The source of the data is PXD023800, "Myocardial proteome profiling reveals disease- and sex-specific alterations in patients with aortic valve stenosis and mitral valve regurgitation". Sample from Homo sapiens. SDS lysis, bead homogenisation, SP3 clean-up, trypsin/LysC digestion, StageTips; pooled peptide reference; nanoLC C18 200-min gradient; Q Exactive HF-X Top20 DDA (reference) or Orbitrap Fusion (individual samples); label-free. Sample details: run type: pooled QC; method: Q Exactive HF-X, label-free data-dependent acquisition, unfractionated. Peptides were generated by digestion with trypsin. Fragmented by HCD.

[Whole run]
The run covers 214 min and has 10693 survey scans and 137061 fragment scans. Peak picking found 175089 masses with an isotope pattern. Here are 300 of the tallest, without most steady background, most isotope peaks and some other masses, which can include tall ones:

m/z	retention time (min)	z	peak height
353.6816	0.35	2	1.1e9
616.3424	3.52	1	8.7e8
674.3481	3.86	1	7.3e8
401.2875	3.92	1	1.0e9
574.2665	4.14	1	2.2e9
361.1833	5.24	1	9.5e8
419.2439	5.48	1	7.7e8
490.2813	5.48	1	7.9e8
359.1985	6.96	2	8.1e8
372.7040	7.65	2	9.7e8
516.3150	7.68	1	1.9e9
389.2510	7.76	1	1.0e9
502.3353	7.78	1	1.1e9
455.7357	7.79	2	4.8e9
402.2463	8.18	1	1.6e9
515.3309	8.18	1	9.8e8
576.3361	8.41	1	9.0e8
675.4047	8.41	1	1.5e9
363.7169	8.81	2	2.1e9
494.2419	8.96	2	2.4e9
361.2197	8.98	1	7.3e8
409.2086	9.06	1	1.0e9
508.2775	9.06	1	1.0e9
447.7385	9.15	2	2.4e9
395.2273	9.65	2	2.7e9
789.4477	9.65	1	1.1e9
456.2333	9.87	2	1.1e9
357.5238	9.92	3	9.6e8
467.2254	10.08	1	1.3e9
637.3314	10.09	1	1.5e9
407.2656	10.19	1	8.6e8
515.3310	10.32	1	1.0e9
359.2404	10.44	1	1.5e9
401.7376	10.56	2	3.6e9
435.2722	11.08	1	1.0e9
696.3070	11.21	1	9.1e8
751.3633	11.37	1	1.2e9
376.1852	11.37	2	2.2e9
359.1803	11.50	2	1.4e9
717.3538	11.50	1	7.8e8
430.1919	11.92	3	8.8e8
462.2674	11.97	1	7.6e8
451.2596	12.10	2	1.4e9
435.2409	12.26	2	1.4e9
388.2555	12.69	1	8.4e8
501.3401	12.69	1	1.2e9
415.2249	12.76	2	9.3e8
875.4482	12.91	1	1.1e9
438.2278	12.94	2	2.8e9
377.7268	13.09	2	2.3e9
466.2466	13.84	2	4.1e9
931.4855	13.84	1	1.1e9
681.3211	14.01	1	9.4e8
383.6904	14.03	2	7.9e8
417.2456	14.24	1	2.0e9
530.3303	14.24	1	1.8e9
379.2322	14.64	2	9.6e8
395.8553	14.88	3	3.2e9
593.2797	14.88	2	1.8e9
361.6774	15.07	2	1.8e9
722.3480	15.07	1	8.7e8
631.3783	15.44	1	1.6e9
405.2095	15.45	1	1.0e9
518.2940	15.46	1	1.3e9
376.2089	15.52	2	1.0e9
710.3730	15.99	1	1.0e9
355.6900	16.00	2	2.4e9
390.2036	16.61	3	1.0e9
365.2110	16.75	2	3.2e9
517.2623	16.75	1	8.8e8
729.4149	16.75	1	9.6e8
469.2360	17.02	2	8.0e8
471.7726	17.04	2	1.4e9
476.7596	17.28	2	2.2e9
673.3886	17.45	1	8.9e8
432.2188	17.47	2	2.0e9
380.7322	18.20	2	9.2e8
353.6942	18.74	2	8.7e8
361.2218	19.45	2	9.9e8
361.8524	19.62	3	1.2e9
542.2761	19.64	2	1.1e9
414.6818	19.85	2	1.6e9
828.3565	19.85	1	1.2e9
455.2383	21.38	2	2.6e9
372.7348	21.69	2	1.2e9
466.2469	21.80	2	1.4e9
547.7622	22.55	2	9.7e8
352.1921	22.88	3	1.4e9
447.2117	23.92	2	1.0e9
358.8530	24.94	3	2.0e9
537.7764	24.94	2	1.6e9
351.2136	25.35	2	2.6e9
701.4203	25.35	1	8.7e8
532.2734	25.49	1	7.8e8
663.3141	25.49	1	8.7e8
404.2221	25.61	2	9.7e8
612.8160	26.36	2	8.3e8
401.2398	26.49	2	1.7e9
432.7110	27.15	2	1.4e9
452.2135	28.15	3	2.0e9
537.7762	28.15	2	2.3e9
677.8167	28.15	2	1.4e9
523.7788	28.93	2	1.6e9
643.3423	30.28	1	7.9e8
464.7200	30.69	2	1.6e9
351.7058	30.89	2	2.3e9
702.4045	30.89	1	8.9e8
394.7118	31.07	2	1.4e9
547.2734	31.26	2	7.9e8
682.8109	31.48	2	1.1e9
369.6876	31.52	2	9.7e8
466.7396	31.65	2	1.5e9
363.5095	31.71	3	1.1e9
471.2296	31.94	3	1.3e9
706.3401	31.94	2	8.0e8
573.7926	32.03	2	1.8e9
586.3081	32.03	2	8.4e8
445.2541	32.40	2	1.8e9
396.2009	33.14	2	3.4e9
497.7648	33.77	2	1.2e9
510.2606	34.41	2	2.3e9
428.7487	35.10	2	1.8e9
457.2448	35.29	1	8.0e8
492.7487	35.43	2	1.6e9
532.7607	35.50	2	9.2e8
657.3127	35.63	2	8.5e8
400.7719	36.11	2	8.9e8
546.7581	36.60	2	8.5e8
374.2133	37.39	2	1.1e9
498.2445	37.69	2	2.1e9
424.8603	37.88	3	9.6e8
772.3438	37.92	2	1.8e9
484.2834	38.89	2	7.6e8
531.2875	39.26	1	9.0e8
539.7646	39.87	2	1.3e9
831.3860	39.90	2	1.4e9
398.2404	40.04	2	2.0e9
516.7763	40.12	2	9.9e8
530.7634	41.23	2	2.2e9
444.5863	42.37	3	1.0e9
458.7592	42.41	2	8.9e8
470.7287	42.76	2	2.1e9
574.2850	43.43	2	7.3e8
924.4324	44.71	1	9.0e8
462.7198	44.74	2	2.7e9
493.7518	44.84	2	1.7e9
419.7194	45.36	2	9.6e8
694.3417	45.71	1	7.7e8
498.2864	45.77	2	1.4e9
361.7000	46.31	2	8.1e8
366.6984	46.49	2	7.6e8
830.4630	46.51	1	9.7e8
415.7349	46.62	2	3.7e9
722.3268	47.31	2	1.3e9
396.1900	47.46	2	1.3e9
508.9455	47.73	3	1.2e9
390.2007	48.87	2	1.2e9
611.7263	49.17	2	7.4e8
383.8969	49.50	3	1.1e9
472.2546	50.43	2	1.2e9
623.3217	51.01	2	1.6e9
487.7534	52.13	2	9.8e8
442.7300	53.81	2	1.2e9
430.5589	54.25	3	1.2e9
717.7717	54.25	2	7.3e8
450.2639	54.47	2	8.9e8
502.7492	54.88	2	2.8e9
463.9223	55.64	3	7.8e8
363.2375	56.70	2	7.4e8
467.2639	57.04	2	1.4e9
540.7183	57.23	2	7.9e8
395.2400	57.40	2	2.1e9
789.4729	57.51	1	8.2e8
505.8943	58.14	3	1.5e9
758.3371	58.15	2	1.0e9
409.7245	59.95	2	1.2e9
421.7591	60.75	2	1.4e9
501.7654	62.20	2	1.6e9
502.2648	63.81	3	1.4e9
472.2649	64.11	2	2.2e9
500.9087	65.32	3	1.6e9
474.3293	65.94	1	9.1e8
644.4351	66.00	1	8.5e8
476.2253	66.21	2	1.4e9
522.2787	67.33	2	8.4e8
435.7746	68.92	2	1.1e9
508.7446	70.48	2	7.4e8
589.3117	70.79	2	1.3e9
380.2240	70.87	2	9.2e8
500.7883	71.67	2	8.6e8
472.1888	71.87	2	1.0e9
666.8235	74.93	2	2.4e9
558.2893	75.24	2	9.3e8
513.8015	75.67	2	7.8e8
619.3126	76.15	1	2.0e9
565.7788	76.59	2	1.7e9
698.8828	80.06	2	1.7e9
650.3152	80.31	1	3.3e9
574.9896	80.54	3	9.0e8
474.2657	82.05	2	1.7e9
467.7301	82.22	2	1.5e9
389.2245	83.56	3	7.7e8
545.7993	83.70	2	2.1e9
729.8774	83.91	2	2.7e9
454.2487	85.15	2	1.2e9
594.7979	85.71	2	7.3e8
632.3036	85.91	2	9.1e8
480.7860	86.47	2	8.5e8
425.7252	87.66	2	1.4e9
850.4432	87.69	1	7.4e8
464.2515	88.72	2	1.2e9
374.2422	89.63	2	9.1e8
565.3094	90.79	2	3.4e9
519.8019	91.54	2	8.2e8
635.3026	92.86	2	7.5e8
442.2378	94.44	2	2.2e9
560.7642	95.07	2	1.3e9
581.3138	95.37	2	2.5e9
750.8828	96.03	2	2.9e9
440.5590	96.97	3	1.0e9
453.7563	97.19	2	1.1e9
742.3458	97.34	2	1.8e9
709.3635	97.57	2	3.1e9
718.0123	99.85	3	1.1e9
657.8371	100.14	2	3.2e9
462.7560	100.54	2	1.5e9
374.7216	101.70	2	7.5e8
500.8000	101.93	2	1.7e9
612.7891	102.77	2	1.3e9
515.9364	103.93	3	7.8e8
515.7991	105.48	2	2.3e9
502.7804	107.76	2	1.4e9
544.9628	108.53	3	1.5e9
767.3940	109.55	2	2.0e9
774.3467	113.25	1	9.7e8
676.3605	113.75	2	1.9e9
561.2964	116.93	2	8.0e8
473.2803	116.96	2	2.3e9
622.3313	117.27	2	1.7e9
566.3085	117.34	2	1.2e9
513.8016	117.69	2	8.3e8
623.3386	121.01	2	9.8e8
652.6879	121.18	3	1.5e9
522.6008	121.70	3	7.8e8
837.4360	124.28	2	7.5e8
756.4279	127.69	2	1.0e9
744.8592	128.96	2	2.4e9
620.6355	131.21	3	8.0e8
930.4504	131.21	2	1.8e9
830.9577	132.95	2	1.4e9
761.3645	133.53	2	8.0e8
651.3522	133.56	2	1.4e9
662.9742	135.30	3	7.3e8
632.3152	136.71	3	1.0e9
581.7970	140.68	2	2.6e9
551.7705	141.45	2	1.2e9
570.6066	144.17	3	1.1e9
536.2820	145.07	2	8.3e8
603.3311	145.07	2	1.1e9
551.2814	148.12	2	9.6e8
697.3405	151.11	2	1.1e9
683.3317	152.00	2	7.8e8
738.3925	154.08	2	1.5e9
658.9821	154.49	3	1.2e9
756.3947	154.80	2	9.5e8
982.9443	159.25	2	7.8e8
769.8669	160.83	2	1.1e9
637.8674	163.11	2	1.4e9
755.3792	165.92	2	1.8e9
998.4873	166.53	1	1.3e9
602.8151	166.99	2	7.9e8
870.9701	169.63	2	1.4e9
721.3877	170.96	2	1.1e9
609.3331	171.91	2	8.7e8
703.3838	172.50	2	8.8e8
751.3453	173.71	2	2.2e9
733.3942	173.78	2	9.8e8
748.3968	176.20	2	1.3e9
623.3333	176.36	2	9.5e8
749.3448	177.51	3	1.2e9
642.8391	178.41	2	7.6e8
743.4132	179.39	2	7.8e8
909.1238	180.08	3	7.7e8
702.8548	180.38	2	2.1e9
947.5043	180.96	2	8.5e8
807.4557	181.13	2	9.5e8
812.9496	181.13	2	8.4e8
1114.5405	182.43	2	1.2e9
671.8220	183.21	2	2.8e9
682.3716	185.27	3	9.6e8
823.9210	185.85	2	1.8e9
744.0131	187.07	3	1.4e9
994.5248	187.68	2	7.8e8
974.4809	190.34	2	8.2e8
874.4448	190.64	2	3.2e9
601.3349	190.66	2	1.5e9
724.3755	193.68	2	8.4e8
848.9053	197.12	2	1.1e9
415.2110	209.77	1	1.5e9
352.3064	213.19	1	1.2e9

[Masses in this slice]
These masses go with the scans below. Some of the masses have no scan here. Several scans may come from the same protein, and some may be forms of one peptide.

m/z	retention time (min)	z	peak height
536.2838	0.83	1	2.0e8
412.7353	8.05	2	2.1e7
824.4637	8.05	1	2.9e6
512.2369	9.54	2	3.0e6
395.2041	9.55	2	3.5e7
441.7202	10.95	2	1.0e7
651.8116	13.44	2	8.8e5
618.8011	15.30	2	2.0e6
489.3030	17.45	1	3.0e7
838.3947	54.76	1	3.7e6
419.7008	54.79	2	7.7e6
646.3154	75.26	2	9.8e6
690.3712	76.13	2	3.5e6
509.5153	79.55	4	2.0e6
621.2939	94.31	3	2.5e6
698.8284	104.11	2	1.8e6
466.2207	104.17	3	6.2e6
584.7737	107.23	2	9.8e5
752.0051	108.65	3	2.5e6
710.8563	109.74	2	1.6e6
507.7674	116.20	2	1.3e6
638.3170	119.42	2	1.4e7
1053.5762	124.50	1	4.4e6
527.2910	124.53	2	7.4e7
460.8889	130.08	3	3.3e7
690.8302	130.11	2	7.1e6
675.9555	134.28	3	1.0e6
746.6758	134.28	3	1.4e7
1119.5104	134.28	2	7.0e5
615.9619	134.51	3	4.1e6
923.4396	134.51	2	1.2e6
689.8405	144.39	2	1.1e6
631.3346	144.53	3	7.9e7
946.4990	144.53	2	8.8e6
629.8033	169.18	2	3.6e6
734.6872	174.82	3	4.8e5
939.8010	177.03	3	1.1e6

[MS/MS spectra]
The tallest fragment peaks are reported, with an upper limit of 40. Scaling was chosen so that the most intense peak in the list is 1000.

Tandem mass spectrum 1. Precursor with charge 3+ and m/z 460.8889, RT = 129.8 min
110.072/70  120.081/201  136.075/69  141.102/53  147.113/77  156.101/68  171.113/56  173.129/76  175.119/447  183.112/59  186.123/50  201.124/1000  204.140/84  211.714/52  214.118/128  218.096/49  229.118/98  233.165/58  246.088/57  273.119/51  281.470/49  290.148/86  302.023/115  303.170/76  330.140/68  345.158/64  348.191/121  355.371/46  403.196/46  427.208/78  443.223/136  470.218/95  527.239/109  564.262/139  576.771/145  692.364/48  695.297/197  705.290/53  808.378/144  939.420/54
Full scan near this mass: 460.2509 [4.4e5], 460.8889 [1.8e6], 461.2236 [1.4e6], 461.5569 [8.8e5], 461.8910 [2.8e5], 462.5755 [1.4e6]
Peptide matches: {"DIVNMLMHHDR": "secure"}
Source protein: Glycogen phosphorylase, brain form (PYGB, P11216) (or a close relative)
Identified fragments: [(110.072, "imm(H)"), (175.119, "y1"), (186.123, "int(VN-CO)"), (201.124, "a2"), (214.118, "int(VN)"), (218.096, "int(NM-CO)"), (229.118, "b2"), (246.088, "int(NM)"), (273.119, "y2-NH3"), (290.148, "y2"), (345.158, "int(VNM)"), (427.208, "y3"), (470.218, "y7(2+)"), (527.239, "y8(2+)"), (564.262, "y4"), (576.771, "y9(2+)"), (695.297, "y5"), (808.378, "y6"), (939.420, "y7")]

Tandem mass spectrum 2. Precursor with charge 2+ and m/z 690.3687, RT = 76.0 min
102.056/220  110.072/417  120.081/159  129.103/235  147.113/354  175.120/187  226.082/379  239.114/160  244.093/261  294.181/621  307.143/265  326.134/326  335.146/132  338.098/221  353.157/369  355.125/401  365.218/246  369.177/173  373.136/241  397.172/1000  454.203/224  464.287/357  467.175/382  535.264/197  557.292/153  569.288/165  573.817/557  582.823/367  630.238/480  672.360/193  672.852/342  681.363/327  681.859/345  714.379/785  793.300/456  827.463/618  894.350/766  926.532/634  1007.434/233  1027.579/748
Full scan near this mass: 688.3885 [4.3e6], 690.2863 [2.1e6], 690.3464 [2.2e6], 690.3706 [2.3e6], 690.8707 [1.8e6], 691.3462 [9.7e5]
Peptide matches: {"TNHTVLPEALER": "secure"}
Source protein: Glycogen phosphorylase, brain form (PYGB, P11216) (or a close relative)
Identified fragments: [(102.056, "imm(E)"), (110.072, "imm(H)"), (175.120, "y1"), (239.114, "int(HT)"), (335.146, "b3-H2O"), (353.157, "b3"), (454.203, "b4"), (535.264, "b5-H2O"), (573.817, "y10-H2O(2+)"), (582.823, "y10(2+)"), (681.363, "precursor-H2O(2+)"), (681.859, "precursor-NH3(2+)"), (714.379, "y6"), (827.463, "y7"), (926.532, "y8"), (1027.579, "y9")]

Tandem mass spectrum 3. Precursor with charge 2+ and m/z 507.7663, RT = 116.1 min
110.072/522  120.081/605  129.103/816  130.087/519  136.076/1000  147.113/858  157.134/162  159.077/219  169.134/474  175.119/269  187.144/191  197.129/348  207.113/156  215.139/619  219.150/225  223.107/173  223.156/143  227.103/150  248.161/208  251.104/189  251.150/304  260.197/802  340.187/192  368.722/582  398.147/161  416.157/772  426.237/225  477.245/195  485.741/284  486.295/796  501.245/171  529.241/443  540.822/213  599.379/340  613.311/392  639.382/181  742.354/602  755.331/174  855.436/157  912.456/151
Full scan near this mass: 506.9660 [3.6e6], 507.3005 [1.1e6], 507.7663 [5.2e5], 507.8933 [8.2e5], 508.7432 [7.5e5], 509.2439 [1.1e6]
Peptide matches: {"YDHLPELK": "secure"}
Source protein: Glycogen phosphorylase, brain form (PYGB, P11216)
Identified fragments: [(110.072, "imm(H)"), (129.103, "y1-H2O"), (130.087, "y1-NH3"), (136.076, "imm(Y)"), (147.113, "y1"), (223.156, "int(HL-CO)"), (227.103, "int(PE)"), (251.104, "a2"), (251.150, "int(HL)"), (260.197, "y2"), (340.187, "int(LPE)"), (368.722, "y6(2+)"), (398.147, "b3-H2O"), (416.157, "b3"), (426.237, "y7(2+)"), (477.245, "int(HLPE)"), (486.295, "y4"), (501.245, "a4"), (529.241, "b4"), (599.379, "y5"), (755.331, "b6")]

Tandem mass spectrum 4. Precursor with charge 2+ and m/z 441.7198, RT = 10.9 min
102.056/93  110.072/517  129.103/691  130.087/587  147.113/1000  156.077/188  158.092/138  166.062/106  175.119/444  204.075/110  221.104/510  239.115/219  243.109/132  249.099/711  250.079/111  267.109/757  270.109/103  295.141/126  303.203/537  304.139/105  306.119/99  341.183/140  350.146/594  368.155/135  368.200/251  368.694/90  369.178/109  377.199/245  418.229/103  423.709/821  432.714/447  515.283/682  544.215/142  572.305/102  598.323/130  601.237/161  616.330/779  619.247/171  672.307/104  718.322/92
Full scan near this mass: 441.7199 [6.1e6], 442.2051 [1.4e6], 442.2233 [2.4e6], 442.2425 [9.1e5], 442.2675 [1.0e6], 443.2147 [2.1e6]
Peptide matches: {"EHTPDGVK": "secure"}
Source protein: Glycogen phosphorylase, brain form (PYGB, P11216)
Identified fragments: [(102.056, "a1"), (110.072, "imm(H)"), (129.103, "y1-H2O"), (130.087, "y1-NH3"), (147.113, "y1"), (239.115, "a2"), (249.099, "b2-H2O"), (267.109, "b2"), (270.109, "int(PDG)"), (303.203, "y3"), (350.146, "b3-H2O"), (368.155, "b3"), (369.178, "int(PDGV)"), (377.199, "y7(2+)"), (418.229, "y4"), (432.714, "precursor-H2O(2+)"), (515.283, "y5"), (598.323, "y6-H2O"), (616.330, "y6"), (619.247, "b6-H2O"), (718.322, "b7-H2O")]

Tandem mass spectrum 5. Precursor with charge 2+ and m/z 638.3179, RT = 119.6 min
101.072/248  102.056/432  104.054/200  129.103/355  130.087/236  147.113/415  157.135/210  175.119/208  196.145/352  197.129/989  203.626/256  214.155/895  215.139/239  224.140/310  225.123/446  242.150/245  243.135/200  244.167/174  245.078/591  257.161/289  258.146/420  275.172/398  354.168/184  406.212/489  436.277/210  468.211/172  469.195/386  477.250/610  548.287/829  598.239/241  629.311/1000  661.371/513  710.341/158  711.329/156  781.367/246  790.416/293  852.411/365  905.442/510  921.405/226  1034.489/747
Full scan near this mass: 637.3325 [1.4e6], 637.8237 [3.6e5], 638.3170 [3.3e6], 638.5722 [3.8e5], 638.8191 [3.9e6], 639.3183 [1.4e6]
Peptide matches: {"QLEDELAAMQK": "secure"}
Source protein: Tropomyosin alpha-3 chain (TPM3, P06753)
Identified fragments: [(101.072, "a1"), (102.056, "imm(E)"), (104.054, "imm(M)"), (129.103, "y1-H2O"), (130.087, "y1-NH3"), (147.113, "y1"), (214.155, "a2"), (215.139, "int(LE-CO)"), (224.140, "b2-H2O"), (225.123, "b2-NH3"), (242.150, "b2"), (243.135, "int(LE)"), (245.078, "int(ED)"), (257.161, "y2-H2O"), (258.146, "y2-NH3"), (275.172, "y2"), (354.168, "b3-NH3"), (406.212, "y3"), (468.211, "b4-H2O"), (469.195, "b4-NH3"), (477.250, "y4"), (548.287, "y5"), (598.239, "b5-NH3"), (629.311, "precursor-H2O(2+)"), (661.371, "y6"), (710.341, "b6-H2O"), (781.367, "b7-H2O"), (790.416, "y7"), (852.411, "b8-H2O"), (905.442, "y8"), (1034.489, "y9")]

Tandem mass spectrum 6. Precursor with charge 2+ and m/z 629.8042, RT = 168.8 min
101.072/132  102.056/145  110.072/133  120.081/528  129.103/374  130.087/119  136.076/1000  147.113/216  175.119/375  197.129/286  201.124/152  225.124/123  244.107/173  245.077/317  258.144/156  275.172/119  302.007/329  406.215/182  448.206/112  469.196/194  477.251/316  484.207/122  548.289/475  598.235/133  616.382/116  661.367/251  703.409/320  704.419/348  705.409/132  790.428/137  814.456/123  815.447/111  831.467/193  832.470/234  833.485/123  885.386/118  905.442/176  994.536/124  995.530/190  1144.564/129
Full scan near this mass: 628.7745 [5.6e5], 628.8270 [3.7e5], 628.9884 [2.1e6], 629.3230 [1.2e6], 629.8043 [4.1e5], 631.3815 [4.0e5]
Against scan 5, this peptide measures about 17.03 Da lighter. Shared peaks include scan 5's y1, y2, y3, y4, y5, y6, y7 and y8. Moved by the same mass: scan 5's b2 to 225.124.
Peptide matches: {"[Gln->pyro-Glu]-QLEDELAAMQK": "secure"}
Source protein: Tropomyosin alpha-3 chain (TPM3, P06753)
Identified fragments: [(101.072, "imm(Q)"), (102.056, "imm(E)"), (129.103, "y1-H2O"), (130.087, "y1-NH3"), (147.113, "y1"), (197.129, "a2"), (225.124, "b2"), (258.144, "y2-NH3"), (275.172, "y2"), (406.215, "y3"), (469.196, "b4"), (477.251, "y4"), (548.289, "y5"), (598.235, "b5"), (661.367, "y6"), (790.428, "y7"), (905.442, "y8")]

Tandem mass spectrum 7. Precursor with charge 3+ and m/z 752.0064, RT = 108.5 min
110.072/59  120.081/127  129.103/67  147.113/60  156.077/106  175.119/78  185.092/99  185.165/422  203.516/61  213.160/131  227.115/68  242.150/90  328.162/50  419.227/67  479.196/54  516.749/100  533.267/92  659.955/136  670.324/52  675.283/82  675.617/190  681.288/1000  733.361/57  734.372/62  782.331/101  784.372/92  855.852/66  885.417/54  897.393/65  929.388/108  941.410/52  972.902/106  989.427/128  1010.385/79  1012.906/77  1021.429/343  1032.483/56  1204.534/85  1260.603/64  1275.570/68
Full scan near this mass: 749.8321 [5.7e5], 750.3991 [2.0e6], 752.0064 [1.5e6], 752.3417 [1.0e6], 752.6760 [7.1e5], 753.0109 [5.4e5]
Peptide matches: {"VIPSFM[Oxidation]C[Carbamidomethyl]QAGDFTNHNGTGGK": "secure"}
Source protein: Peptidyl-prolyl cis-trans isomerase F, mitochondrial (PPIF, P30405)
Identified fragments: [(110.072, "imm(H)"), (120.081, "imm(F)"), (129.103, "y1-H2O"), (147.113, "y1"), (185.092, "int(PS)"), (185.165, "a2"), (213.160, "b2"), (419.227, "y5"), (479.196, "int(PSFM[Oxidation])"), (516.749, "y10(2+)"), (533.267, "y6"), (670.324, "y7"), (681.288, "y19(3+)"), (782.331, "y15(2+)"), (784.372, "y8"), (855.852, "y16(2+)"), (885.417, "y9"), (929.388, "y17(2+)"), (972.902, "y18(2+)"), (989.427, "y19-CH4SO(2+)"), (1012.906, "y19-NH3(2+)"), (1021.429, "y19(2+)"), (1032.483, "y10"), (1204.534, "y12"), (1275.570, "y13")]

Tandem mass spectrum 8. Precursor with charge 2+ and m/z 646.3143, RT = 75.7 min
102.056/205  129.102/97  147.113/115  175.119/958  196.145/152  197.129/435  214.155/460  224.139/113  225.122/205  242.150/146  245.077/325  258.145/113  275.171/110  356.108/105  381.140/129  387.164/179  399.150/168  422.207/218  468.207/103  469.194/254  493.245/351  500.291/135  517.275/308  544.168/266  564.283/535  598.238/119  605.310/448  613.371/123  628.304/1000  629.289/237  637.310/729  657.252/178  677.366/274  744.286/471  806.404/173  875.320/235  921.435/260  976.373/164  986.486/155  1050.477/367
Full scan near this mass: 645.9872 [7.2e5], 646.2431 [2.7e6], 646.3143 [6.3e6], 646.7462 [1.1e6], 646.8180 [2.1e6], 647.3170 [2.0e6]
Compared with scan 5, the neutral mass is about 15.99 Da heavier. Shared peaks include scan 5's b2, y1 and y2. Moved by the same mass: that scan's y3 to 422.207, y4 to 493.245, y5 to 564.283, y6 to 677.366, y7 to 806.404.
Peptide matches: {"QLEDELAAM[Oxidation]QK": "secure"}
Source protein: Tropomyosin alpha-3 chain (TPM3, P06753)
Identified fragments: [(102.056, "imm(E)"), (129.102, "y1-H2O"), (147.113, "y1"), (214.155, "a2"), (224.139, "b2-H2O"), (225.122, "b2-NH3"), (242.150, "b2"), (245.077, "int(ED)"), (258.145, "y2-NH3"), (275.171, "y2"), (422.207, "y3"), (468.207, "b4-H2O"), (469.194, "b4-NH3"), (493.245, "y4"), (564.283, "y5"), (598.238, "b5-NH3"), (613.371, "y6-CH4SO"), (637.310, "precursor-H2O(2+)"), (677.366, "y6"), (806.404, "y7"), (921.435, "y8"), (986.486, "y9-CH4SO"), (1050.477, "y9")]

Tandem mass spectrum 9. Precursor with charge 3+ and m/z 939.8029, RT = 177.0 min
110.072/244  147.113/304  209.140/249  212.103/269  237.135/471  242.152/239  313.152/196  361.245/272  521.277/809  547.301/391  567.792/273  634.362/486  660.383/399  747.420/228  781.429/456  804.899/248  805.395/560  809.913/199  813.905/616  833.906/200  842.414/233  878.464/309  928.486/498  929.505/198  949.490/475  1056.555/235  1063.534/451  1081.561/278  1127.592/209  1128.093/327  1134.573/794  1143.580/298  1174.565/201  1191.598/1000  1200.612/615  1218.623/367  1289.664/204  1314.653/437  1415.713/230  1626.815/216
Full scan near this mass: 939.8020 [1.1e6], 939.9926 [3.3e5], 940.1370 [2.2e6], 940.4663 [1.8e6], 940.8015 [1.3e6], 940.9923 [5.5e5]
Peptide matches: {"HVGPGVLSMANAGPNTNGSQFFIC[Carbamidomethyl]TIK": "secure"}
Source protein: Peptidyl-prolyl cis-trans isomerase F, mitochondrial (PPIF, P30405)
Identified fragments: [(110.072, "imm(H)"), (147.113, "y1"), (209.140, "a2"), (212.103, "int(PN)"), (237.135, "b2"), (313.152, "int(PNT)"), (361.245, "y3"), (521.277, "y4"), (547.301, "b6"), (567.792, "b12(2+)"), (634.362, "y5"), (660.383, "b7"), (747.420, "b8"), (781.429, "y6"), (804.899, "y14-H2O(2+)"), (805.395, "y14-NH3(2+)"), (813.905, "y14(2+)"), (833.906, "y15-NH3(2+)"), (842.414, "y15(2+)"), (878.464, "b9"), (928.486, "y7"), (949.490, "b10"), (1056.555, "y8"), (1063.534, "b11"), (1134.573, "b12"), (1143.580, "y9"), (1174.565, "b13-NH3"), (1191.598, "b13"), (1200.612, "y10"), (1314.653, "y11"), (1415.713, "y12"), (1626.815, "y14")]

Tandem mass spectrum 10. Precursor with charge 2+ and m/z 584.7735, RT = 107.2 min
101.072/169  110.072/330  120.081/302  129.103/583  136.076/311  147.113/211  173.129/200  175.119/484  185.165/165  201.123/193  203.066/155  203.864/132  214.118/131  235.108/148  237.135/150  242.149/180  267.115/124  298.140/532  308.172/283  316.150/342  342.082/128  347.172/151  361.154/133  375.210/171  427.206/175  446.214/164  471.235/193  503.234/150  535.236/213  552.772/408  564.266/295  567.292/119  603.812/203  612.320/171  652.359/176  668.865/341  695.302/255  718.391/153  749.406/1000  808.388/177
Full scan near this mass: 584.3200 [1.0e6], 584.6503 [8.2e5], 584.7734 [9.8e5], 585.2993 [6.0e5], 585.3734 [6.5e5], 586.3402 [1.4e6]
Compared with scan 1, this peptide measures about 212.11 Da lighter. Recurring here: that scan's y1, y3, y4, y5 and y6.
Peptide matches: {"VNM[Oxidation]LMHHDR": "secure"}
Source protein: Glycogen phosphorylase, brain form (PYGB, P11216) (or a close relative)
Identified fragments: [(110.072, "imm(H)"), (175.119, "y1"), (214.118, "b2"), (361.154, "b3"), (427.206, "y3"), (503.234, "y8-CH4SO(2+)"), (535.236, "y8(2+)"), (552.772, "precursor-CH4SO(2+)"), (564.266, "y4"), (695.302, "y5"), (808.388, "y6")]

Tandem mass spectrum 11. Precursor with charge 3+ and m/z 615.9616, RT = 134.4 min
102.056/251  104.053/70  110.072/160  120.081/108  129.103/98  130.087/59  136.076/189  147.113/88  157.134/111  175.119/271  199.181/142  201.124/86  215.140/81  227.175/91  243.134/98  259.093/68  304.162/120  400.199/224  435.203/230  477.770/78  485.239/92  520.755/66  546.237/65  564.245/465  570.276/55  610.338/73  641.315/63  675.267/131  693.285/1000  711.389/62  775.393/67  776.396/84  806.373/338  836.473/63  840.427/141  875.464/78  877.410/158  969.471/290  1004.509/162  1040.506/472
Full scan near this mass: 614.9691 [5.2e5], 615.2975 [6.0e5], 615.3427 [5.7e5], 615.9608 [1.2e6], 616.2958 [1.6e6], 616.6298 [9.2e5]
Peptide matches: {"YVHPLTEEAIEEMER": "secure"}
Source protein: Ferrochelatase, mitochondrial (FECH, P22830)
Identified fragments: [(102.056, "imm(E)"), (104.053, "imm(M)"), (110.072, "imm(H)"), (136.076, "imm(Y)"), (175.119, "y1"), (215.140, "int(LT)"), (243.134, "int(IE)"), (259.093, "int(EE)"), (304.162, "y2"), (400.199, "b3"), (435.203, "y3"), (485.239, "b8(2+)"), (520.755, "b9(2+)"), (546.237, "y4-H2O"), (564.245, "y4"), (570.276, "int(PLTEE)"), (610.338, "b5"), (641.315, "int(PLTEEA)"), (693.285, "y5"), (711.389, "b6"), (806.373, "y6"), (840.427, "b7"), (877.410, "y7"), (969.471, "b8"), (1040.506, "b9")]

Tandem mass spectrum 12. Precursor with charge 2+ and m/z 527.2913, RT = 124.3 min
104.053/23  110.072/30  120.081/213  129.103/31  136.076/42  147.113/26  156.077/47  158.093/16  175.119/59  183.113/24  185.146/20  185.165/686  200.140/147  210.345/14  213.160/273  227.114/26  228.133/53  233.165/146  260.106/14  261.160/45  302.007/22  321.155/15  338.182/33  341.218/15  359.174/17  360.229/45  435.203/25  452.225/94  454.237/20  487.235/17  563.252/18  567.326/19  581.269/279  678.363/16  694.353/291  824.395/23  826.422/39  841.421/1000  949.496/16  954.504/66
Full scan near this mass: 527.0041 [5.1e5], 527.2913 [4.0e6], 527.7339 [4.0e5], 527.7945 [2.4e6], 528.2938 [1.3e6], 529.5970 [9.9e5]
Peptide matches: {"VIFLENYR": "secure"}
Source protein: Glycogen phosphorylase, brain form (PYGB, P11216) (or a close relative)
Identified fragments: [(120.081, "imm(F)"), (136.076, "imm(Y)"), (158.093, "y1-NH3"), (175.119, "y1"), (185.165, "a2"), (213.160, "b2"), (233.165, "int(IF-CO)"), (261.160, "int(IF)"), (321.155, "y2-NH3"), (338.182, "y2"), (360.229, "b3"), (435.203, "y3-NH3"), (452.225, "y3"), (581.269, "y4"), (694.353, "y5"), (824.395, "y6-NH3"), (841.421, "y6"), (954.504, "y7")]

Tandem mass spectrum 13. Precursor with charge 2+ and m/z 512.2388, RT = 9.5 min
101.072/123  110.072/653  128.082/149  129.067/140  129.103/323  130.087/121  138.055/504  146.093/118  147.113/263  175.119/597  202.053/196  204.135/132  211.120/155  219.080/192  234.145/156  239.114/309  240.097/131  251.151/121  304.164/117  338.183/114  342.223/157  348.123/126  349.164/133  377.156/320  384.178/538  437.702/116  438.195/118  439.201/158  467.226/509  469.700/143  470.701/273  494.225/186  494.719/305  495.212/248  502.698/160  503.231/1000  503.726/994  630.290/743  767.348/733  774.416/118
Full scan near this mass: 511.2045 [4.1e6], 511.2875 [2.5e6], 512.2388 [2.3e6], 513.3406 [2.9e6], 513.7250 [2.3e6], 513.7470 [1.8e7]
Peptide matches: {"QQHYYER": "secure"}
Source protein: Glycogen phosphorylase, brain form (PYGB, P11216)
Identified fragments: [(101.072, "a1"), (110.072, "imm(H)"), (175.119, "y1"), (239.114, "b2-H2O"), (240.097, "b2-NH3"), (304.164, "y2"), (377.156, "b3-NH3"), (384.178, "y5(2+)"), (439.201, "y6-H2O(2+)"), (467.226, "y3"), (503.231, "precursor-H2O(2+)"), (503.726, "precursor-NH3(2+)"), (630.290, "y4"), (767.348, "y5")]

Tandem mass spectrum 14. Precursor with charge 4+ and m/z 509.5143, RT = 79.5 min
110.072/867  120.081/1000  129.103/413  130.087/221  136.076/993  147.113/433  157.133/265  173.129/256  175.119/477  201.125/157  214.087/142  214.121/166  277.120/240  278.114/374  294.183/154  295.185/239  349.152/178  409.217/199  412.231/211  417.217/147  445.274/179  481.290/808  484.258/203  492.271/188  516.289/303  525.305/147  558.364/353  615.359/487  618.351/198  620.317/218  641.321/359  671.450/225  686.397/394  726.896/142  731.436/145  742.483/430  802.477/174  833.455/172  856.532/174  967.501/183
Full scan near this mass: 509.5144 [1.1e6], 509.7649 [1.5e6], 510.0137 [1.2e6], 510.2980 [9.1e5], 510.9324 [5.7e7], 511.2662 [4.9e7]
Peptide matches: {"INM[Oxidation]AHLC[Carbamidomethyl]VIGSHAVNGVAR": "probable"}
Source protein: Glycogen phosphorylase, brain form (PYGB, P11216)
Identified fragments: [(110.072, "imm(H)"), (175.119, "y1"), (412.231, "y8(2+)"), (484.258, "y10(2+)"), (516.289, "y5"), (615.359, "y6"), (641.321, "y18(3+)"), (686.397, "y7"), (726.896, "y14(2+)"), (967.501, "y10")]
Probable co-eluting peptide: YNALLAVQK (2+, m/z 510.30): y1 147.113, b2 278.114, b3 349.152, y5 558.364, y6 671.450, y7 742.483, y8 856.532

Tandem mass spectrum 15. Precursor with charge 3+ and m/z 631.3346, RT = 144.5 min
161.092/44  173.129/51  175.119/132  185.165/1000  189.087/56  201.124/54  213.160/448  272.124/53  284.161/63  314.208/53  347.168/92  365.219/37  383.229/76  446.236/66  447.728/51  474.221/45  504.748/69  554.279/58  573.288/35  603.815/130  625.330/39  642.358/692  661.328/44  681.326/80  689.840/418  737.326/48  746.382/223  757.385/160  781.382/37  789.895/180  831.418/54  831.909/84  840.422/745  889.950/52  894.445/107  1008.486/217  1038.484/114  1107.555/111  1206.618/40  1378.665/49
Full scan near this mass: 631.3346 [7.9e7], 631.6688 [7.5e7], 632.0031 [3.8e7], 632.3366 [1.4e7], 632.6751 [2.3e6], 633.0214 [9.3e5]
Peptide matches: {"LVTSIGDVVNHDPVVGDR": "secure"}
Source protein: Glycogen phosphorylase, brain form (PYGB, P11216)
Identified fragments: [(161.092, "int(TS-CO)"), (173.129, "int(VT-CO)"), (175.119, "y1"), (185.165, "a2"), (189.087, "int(TS)"), (201.124, "int(VT)"), (213.160, "b2"), (272.124, "int(GDV)"), (314.208, "b3"), (347.168, "y3"), (383.229, "b4-H2O"), (446.236, "y4"), (447.728, "y8(2+)"), (504.748, "y9(2+)"), (554.279, "y10(2+)"), (603.815, "y11(2+)"), (625.330, "precursor-H2O(3+)"), (642.358, "y6"), (661.328, "y12(2+)"), (681.326, "y13-NH3(2+)"), (689.840, "y13(2+)"), (746.382, "y14(2+)"), (757.385, "y7"), (781.382, "y15-NH3(2+)"), (789.895, "y15(2+)"), (831.418, "y16-H2O(2+)"), (831.909, "y16-NH3(2+)"), (840.422, "y16(2+)"), (889.950, "y17(2+)"), (894.445, "y8"), (1008.486, "y9"), (1107.555, "y10"), (1206.618, "y11"), (1378.665, "y13")]

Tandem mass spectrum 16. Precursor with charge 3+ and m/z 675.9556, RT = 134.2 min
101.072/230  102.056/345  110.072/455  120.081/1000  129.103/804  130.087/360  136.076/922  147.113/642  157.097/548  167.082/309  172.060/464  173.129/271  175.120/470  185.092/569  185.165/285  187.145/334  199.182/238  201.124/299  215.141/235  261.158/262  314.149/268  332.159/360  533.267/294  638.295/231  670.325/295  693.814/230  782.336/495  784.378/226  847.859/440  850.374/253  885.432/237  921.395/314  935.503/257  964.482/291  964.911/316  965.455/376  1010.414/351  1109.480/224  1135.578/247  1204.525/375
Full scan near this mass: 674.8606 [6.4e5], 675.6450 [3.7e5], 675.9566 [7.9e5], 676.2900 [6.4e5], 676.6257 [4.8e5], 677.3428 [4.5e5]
Relative to scan 7, this peptide measures about 228.15 Da lighter. Shared peaks include scan 7's y1, y6, y7, y8, y9, y12 and y15(2+).
Peptide matches: {"PSFMC[Carbamidomethyl]QAGDFTNHNGTGGK": "secure"}
Source protein: Peptidyl-prolyl cis-trans isomerase F, mitochondrial (PPIF, P30405)
Identified fragments: [(101.072, "imm(Q)"), (110.072, "imm(H)"), (120.081, "imm(F)"), (129.103, "y1-H2O"), (130.087, "y1-NH3"), (147.113, "y1"), (157.097, "a2"), (167.082, "b2-H2O"), (185.092, "b2"), (261.158, "y3"), (314.149, "b3-H2O"), (332.159, "b3"), (533.267, "y6"), (638.295, "y13(2+)"), (670.325, "y7"), (693.814, "y14-NH3(2+)"), (782.336, "y15(2+)"), (784.378, "y8"), (847.859, "y16(2+)"), (885.432, "y9"), (921.395, "y17(2+)"), (964.911, "y18(2+)"), (1204.525, "y12")]

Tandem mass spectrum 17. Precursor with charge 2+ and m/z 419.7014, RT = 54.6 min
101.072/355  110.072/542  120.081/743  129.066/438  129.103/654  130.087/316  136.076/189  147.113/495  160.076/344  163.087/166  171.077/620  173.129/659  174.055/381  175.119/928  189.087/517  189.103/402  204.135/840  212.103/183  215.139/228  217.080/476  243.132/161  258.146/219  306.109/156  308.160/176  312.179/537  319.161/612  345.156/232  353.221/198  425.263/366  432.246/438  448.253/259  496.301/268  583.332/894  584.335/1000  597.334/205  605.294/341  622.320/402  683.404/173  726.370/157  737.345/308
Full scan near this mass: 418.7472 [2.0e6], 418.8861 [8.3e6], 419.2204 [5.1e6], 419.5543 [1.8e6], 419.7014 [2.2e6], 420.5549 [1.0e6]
Peptide matches: {"TDW[Trp->Kynurenin]LDGK": "probable"}
Source protein: Peptidyl-prolyl cis-trans isomerase F, mitochondrial (PPIF, P30405) (or a close relative)
Identified fragments: [(129.103, "y1-H2O"), (130.087, "y1-NH3"), (147.113, "y1"), (189.087, "a2"), (204.135, "y2"), (217.080, "b2"), (319.161, "y3"), (432.246, "y4"), (605.294, "y5-NH3"), (622.320, "y5"), (737.345, "y6")]

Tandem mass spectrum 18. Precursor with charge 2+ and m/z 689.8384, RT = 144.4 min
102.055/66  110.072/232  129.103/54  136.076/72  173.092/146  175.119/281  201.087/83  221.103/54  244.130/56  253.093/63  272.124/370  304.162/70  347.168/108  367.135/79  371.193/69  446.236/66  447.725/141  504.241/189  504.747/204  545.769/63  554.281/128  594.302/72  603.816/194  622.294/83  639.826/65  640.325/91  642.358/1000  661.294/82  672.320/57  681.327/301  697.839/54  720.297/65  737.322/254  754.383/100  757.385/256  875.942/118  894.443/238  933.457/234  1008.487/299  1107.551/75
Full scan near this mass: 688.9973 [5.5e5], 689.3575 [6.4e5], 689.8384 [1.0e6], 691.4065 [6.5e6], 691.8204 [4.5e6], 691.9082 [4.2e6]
Compared with scan 15, the neutral mass is about 513.32 Da lighter. Shared peaks include scan 15's y7, y8, y8(2+), y9, y9(2+), y10, y10(2+) and y11(2+).
Peptide matches: {"GDVVNHDPVVGDR": "secure"}
Source protein: Glycogen phosphorylase, brain form (PYGB, P11216)
Identified fragments: [(110.072, "imm(H)"), (175.119, "y1"), (244.130, "a3"), (253.093, "int(HD)"), (272.124, "b3"), (347.168, "y3"), (367.135, "int(NHD)"), (371.193, "b4"), (446.236, "y4"), (447.725, "y8(2+)"), (504.747, "y9(2+)"), (545.769, "y10-NH3(2+)"), (554.281, "y10(2+)"), (594.302, "a6"), (603.816, "y11(2+)"), (622.294, "b6"), (642.358, "y6"), (681.327, "precursor-NH3(2+)"), (720.297, "b7-NH3"), (737.322, "b7"), (757.385, "y7"), (894.443, "y8"), (1008.487, "y9"), (1107.551, "y10")]

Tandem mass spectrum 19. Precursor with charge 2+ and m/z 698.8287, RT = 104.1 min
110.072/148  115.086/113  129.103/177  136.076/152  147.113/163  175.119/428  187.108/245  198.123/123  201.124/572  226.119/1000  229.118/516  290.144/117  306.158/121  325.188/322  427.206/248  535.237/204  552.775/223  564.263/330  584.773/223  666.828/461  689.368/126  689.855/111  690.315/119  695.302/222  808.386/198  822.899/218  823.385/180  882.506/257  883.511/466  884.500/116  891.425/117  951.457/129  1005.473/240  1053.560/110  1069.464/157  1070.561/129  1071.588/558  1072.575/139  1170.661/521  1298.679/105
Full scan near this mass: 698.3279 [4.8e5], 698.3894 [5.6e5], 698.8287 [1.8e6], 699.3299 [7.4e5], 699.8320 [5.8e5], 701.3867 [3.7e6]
Against scan 1, this peptide measures about 16.00 Da heavier. Shared peaks include scan 1's b2, y1, y2, y3, y4, y5 and y6. Shifted by that mass, divided by the ion's charge: that scan's y8(2+) to 535.237, y9(2+) to 584.773.
Peptide matches: {"DIVNM[Oxidation]LMHHDR": "secure"}
Source protein: Glycogen phosphorylase, brain form (PYGB, P11216) (or a close relative)
Identified fragments: [(110.072, "imm(H)"), (175.119, "y1"), (201.124, "a2"), (229.118, "b2"), (290.144, "y2"), (427.206, "y3"), (535.237, "y8(2+)"), (552.775, "y9-CH4SO(2+)"), (564.263, "y4"), (584.773, "y9(2+)"), (666.828, "precursor-CH4SO(2+)"), (690.315, "precursor-NH3(2+)"), (695.302, "y5"), (808.386, "y6"), (891.425, "y7-CH4SO"), (1005.473, "y8-CH4SO"), (1069.464, "y8")]

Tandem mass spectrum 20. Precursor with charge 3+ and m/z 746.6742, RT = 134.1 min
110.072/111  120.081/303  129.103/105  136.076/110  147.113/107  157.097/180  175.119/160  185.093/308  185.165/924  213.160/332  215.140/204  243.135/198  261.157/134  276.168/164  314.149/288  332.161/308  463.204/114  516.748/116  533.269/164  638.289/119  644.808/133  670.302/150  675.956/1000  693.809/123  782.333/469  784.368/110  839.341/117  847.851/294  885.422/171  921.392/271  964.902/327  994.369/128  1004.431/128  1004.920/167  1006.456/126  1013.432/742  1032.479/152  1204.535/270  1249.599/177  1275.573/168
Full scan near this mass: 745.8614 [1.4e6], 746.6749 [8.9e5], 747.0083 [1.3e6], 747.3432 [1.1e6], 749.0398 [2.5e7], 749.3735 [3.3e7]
Against scan 7, the neutral mass is about 16.00 Da lighter. Recurring here: that scan's y6, y8, y9, y10, y10(2+), y12, y13 and y15(2+). Moved by the same mass, divided by the ion's charge: scan 7's y16(2+) to 847.851, y17(2+) to 921.392, y18(2+) to 964.902, y19(2+) to 1013.432, y19(3+) to 675.956.
Peptide matches: {"VIPSFMC[Carbamidomethyl]QAGDFTNHNGTGGK": "secure"}
Source protein: Peptidyl-prolyl cis-trans isomerase F, mitochondrial (PPIF, P30405)
Identified fragments: [(110.072, "imm(H)"), (120.081, "imm(F)"), (129.103, "y1-H2O"), (147.113, "y1"), (157.097, "int(PS-CO)"), (185.093, "int(PS)"), (185.165, "a2"), (213.160, "b2"), (261.157, "y3"), (314.149, "int(PSF-H2O)"), (332.161, "int(PSF)"), (463.204, "int(PSFM)"), (516.748, "y10(2+)"), (533.269, "y6"), (638.289, "y13(2+)"), (675.956, "y19(3+)"), (693.809, "y14-NH3(2+)"), (782.333, "y15(2+)"), (784.368, "y8"), (839.341, "y16-NH3(2+)"), (847.851, "y16(2+)"), (885.422, "y9"), (921.392, "y17(2+)"), (964.902, "y18(2+)"), (1004.431, "y19-H2O(2+)"), (1004.920, "y19-NH3(2+)"), (1013.432, "y19(2+)"), (1032.479, "y10"), (1204.535, "y12"), (1275.573, "y13")]

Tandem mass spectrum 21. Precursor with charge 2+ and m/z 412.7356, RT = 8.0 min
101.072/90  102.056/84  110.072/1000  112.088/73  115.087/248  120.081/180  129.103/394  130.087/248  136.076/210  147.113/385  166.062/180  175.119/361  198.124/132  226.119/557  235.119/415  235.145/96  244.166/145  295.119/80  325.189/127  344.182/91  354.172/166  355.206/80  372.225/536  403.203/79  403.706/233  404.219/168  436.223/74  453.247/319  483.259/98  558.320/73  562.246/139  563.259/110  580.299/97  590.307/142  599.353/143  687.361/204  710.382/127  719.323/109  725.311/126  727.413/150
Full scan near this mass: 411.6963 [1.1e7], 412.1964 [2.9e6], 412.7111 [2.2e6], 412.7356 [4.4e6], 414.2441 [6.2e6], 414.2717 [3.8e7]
Peptide matches: {"PQVQPQK": "secure"}
Source protein: Ferrochelatase, mitochondrial (FECH, P22830)
Identified fragments: [(101.072, "imm(Q)"), (129.103, "y1-H2O"), (130.087, "y1-NH3"), (147.113, "y1"), (198.124, "a2"), (226.119, "b2"), (325.189, "b3"), (372.225, "y3"), (404.219, "precursor-NH3(2+)"), (436.223, "b4-NH3"), (453.247, "b4"), (483.259, "y4-NH3"), (599.353, "y5"), (710.382, "y6-NH3"), (727.413, "y6")]

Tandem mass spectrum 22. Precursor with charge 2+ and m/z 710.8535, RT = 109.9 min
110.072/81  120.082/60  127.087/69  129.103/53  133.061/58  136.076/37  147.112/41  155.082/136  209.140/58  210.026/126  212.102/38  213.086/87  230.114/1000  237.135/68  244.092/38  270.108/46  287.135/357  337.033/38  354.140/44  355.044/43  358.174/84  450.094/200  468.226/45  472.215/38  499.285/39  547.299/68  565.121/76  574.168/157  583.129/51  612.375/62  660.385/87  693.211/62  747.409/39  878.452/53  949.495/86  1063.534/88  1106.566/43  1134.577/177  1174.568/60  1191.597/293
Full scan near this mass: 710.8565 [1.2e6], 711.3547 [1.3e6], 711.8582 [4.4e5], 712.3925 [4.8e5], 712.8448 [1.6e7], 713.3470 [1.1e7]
Compared with scan 9, the neutral mass is about 1396.69 Da lighter. Recurring here: scan 9's b6, b7, b8, b9, b10, b11, b12 and b13. Moved by the same mass: scan 9's y14 to 230.114 (y2 here).
Peptide matches: {"HVGPGVLSMANAGPN": "secure"}
Source protein: Peptidyl-prolyl cis-trans isomerase F, mitochondrial (PPIF, P30405)
Identified fragments: [(110.072, "imm(H)"), (127.087, "int(GP-CO)"), (133.061, "y1"), (155.082, "int(GP)"), (209.140, "a2"), (212.102, "y2-H2O"), (213.086, "y2-NH3"), (230.114, "y2"), (237.135, "b2"), (270.108, "y3-NH3"), (287.135, "y3"), (358.174, "y4"), (472.215, "y5"), (547.299, "b6"), (660.385, "b7"), (747.409, "b8"), (878.452, "b9"), (949.495, "b10"), (1063.534, "b11"), (1134.577, "b12"), (1174.568, "b13-NH3"), (1191.597, "b13")]

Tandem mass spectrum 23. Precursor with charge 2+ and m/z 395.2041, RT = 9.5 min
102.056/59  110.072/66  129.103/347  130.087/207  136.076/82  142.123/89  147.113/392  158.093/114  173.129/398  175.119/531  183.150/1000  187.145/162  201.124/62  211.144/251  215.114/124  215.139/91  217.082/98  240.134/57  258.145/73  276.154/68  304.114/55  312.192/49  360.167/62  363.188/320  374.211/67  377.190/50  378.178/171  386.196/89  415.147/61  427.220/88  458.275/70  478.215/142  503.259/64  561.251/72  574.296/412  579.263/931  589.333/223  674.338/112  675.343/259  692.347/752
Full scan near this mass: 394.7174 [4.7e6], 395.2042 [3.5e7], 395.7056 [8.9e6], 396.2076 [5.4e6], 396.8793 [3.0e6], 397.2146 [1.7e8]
Peptide matches: {"PLTDSEK": "secure"}
Source protein: Glycogen phosphorylase, brain form (PYGB, P11216)
Identified fragments: [(102.056, "imm(E)"), (129.103, "y1-H2O"), (130.087, "y1-NH3"), (147.113, "y1"), (183.150, "a2"), (187.145, "int(LT-CO)"), (211.144, "b2"), (215.139, "int(LT)"), (217.082, "int(TD)"), (258.145, "y2-H2O"), (276.154, "y2"), (304.114, "int(TDS)"), (312.192, "b3"), (363.188, "y3"), (386.196, "precursor-H2O(2+)"), (427.220, "b4"), (478.215, "y4"), (561.251, "y5-H2O"), (579.263, "y5"), (674.338, "y6-H2O"), (692.347, "y6")]

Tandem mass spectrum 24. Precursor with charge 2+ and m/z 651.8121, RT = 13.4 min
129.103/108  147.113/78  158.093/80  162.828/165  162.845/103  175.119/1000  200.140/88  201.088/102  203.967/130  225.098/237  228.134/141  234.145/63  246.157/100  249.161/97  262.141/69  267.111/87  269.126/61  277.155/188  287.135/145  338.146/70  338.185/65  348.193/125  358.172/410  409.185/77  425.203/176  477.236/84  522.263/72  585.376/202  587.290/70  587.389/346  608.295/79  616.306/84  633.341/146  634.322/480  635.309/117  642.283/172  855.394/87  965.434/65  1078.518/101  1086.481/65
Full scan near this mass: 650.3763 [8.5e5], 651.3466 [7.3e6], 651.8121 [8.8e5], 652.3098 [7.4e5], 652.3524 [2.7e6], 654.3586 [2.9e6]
Peptide matches: {"SHIQSNELC[Carbamidomethyl]SK": "favoured"}
Source protein: Ferrochelatase, mitochondrial (FECH, P22830), if the peptide is right
Identified fragments: [(129.103, "y1-H2O"), (147.113, "y1"), (225.098, "b2"), (234.145, "y2"), (338.185, "b3"), (608.295, "y10(2+)"), (965.434, "y8"), (1078.518, "y9")]

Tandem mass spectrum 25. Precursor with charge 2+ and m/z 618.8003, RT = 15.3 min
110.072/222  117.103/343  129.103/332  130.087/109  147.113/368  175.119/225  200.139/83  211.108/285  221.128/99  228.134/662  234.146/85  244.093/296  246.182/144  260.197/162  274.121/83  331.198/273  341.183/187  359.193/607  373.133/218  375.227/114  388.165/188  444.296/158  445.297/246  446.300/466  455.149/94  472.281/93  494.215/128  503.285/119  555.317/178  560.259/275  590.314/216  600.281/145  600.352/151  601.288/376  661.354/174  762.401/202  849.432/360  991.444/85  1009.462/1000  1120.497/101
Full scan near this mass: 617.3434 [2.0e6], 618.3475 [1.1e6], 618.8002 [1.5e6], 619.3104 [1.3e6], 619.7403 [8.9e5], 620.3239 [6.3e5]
Peptide matches: {"VQC[Carbamidomethyl]STASGAEVK": "secure"}
Source protein: Protein phosphatase 1 regulatory subunit 3G (PPP1R3G, B7ZBB8)
Identified fragments: [(129.103, "y1-H2O"), (130.087, "y1-NH3"), (147.113, "y1"), (200.139, "a2"), (211.108, "b2-NH3"), (228.134, "b2"), (246.182, "y2"), (375.227, "y3"), (388.165, "b3"), (503.285, "y5"), (560.259, "y11-H2O(2+)"), (590.314, "y6"), (661.354, "y7"), (762.401, "y8"), (849.432, "y9"), (1009.462, "y10"), (1120.497, "y11-NH3")]

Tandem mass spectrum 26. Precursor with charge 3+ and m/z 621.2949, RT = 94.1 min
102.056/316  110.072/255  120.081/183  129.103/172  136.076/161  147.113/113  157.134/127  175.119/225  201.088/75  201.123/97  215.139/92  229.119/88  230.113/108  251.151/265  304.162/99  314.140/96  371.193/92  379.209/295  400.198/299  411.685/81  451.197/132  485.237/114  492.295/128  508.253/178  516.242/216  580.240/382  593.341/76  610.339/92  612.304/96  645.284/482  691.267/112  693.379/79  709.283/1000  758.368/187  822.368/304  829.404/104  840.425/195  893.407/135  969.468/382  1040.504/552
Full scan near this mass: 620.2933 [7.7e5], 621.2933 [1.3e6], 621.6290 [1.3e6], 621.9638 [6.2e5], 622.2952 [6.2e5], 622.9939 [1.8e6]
Relative to scan 11, this peptide measures about 16.00 Da heavier. Recurring here: that scan's b3, b5, b7, b8, b8(2+), b9, y1 and y2. Shifted by that mass: that scan's y3 to 451.197, y4 to 580.240, y5 to 709.283, y6 to 822.368, y7 to 893.407.
Peptide matches: {"YVHPLTEEAIEEM[Oxidation]ER": "secure"}
Source protein: Ferrochelatase, mitochondrial (FECH, P22830)
Identified fragments: [(102.056, "imm(E)"), (110.072, "imm(H)"), (136.076, "imm(Y)"), (175.119, "y1"), (201.088, "int(EA)"), (215.139, "int(LT)"), (304.162, "y2"), (400.198, "b3"), (411.685, "y6(2+)"), (451.197, "y3"), (485.237, "b8(2+)"), (516.242, "y4-CH4SO"), (580.240, "y4"), (610.339, "b5"), (645.284, "y5-CH4SO"), (691.267, "y5-H2O"), (693.379, "b6-H2O"), (709.283, "y5"), (758.368, "y6-CH4SO"), (822.368, "y6"), (829.404, "y7-CH4SO"), (840.425, "b7"), (893.407, "y7"), (969.468, "b8"), (1040.504, "b9")]

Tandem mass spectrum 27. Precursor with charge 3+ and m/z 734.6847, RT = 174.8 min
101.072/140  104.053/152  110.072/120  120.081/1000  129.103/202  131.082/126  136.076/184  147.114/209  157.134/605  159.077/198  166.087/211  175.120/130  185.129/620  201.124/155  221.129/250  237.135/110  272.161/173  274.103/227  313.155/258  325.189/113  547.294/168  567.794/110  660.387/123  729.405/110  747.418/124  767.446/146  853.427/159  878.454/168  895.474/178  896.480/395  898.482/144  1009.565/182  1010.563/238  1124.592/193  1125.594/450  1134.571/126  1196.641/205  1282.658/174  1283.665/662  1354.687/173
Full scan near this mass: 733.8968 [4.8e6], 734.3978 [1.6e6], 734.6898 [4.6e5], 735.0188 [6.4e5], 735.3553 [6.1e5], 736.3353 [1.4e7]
Compared with scan 9, the neutral mass is about 615.35 Da lighter. Shared peaks include that scan's b2, b6, b7, b8, b9, b12 and b12(2+).
Peptide matches: {"HVGPGVLSMANAGPNTNGSQFF": "probable"}
Source protein: Peptidyl-prolyl cis-trans isomerase F, mitochondrial (PPIF, P30405)
Identified fragments: [(101.072, "imm(Q)"), (104.053, "imm(M)"), (110.072, "imm(H)"), (120.081, "imm(F)"), (166.087, "y1"), (237.135, "b2"), (313.155, "y2"), (547.294, "b6"), (567.794, "b12(2+)"), (660.387, "b7"), (729.405, "b8-H2O"), (747.418, "b8"), (878.454, "b9"), (1134.571, "b12")]

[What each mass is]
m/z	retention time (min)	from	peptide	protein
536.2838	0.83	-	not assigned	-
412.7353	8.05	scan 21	PQVQPQK	FECH
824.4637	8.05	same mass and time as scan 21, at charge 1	PQVQPQK	FECH
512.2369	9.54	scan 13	QQHYYER	PYGB
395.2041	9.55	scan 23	PLTDSEK	PYGB
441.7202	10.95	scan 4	EHTPDGVK	PYGB
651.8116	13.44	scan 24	SHIQSNELC[Carbamidomethyl]SK (uncertain)	FECH, if the peptide is right
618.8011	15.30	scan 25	VQC[Carbamidomethyl]STASGAEVK	PPP1R3G
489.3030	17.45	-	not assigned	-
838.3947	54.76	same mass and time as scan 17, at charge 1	TDW[Trp->Kynurenin]LDGK	PPIF (or a close relative)
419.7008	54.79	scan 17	TDW[Trp->Kynurenin]LDGK	PPIF (or a close relative)
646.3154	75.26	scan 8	QLEDELAAM[Oxidation]QK	TPM3
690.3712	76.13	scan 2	TNHTVLPEALER	PYGB (or a close relative)
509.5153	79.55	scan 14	INM[Oxidation]AHLC[Carbamidomethyl]VIGSHAVNGVAR	PYGB
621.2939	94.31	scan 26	YVHPLTEEAIEEM[Oxidation]ER	FECH
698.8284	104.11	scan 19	DIVNM[Oxidation]LMHHDR	PYGB (or a close relative)
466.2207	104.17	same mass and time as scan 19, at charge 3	DIVNM[Oxidation]LMHHDR	PYGB (or a close relative)
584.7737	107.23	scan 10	VNM[Oxidation]LMHHDR	PYGB (or a close relative)
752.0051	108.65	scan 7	VIPSFM[Oxidation]C[Carbamidomethyl]QAGDFTNHNGTGGK	PPIF
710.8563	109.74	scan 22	HVGPGVLSMANAGPN	PPIF
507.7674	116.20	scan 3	YDHLPELK	PYGB
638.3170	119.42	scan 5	QLEDELAAMQK	TPM3
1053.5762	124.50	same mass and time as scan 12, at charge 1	VIFLENYR	PYGB (or a close relative)
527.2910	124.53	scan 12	VIFLENYR	PYGB (or a close relative)
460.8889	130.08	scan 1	DIVNMLMHHDR	PYGB (or a close relative)
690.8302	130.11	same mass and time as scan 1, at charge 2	DIVNMLMHHDR	PYGB (or a close relative)
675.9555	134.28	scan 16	PSFMC[Carbamidomethyl]QAGDFTNHNGTGGK	PPIF
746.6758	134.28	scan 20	VIPSFMC[Carbamidomethyl]QAGDFTNHNGTGGK	PPIF
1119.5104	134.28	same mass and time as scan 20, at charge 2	VIPSFMC[Carbamidomethyl]QAGDFTNHNGTGGK	PPIF
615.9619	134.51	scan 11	YVHPLTEEAIEEMER	FECH
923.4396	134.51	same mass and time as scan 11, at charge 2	YVHPLTEEAIEEMER	FECH
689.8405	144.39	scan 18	GDVVNHDPVVGDR	PYGB
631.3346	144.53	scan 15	LVTSIGDVVNHDPVVGDR	PYGB
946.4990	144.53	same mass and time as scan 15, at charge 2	LVTSIGDVVNHDPVVGDR	PYGB
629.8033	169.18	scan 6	[Gln->pyro-Glu]-QLEDELAAMQK	TPM3
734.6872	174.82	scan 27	HVGPGVLSMANAGPNTNGSQFF	PPIF
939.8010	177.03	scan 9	HVGPGVLSMANAGPNTNGSQFFIC[Carbamidomethyl]TIK	PPIF

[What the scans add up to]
- Scans 1, 2, 3, 4, 10, 12, 13, 14, 15, 18, 19 and 23: 11 peptides of Glycogen phosphorylase, brain form (PYGB, P11216). These scans cover residues 4-10, 72-78, 208-215, 376-387, 440-458, 623-640, 643-650, 733-740 and 761-771 of its 843 residues. 4 of the peptides could also come from a close relative.
- Scans 7, 9, 16, 17, 20, 22 and 27: 6 peptides of Peptidyl-prolyl cis-trans isomerase F, mitochondrial (PPIF, P30405). These scans cover residues 98-118 and 134-167 of its 207 residues. 1 of the peptides could also come from a close relative.
- Scans 11, 21 and 26: 2 peptides of Ferrochelatase, mitochondrial (FECH, P22830). These scans cover residues 58-64 and 165-179 of its 423 residues. Scan 24 may belong here too.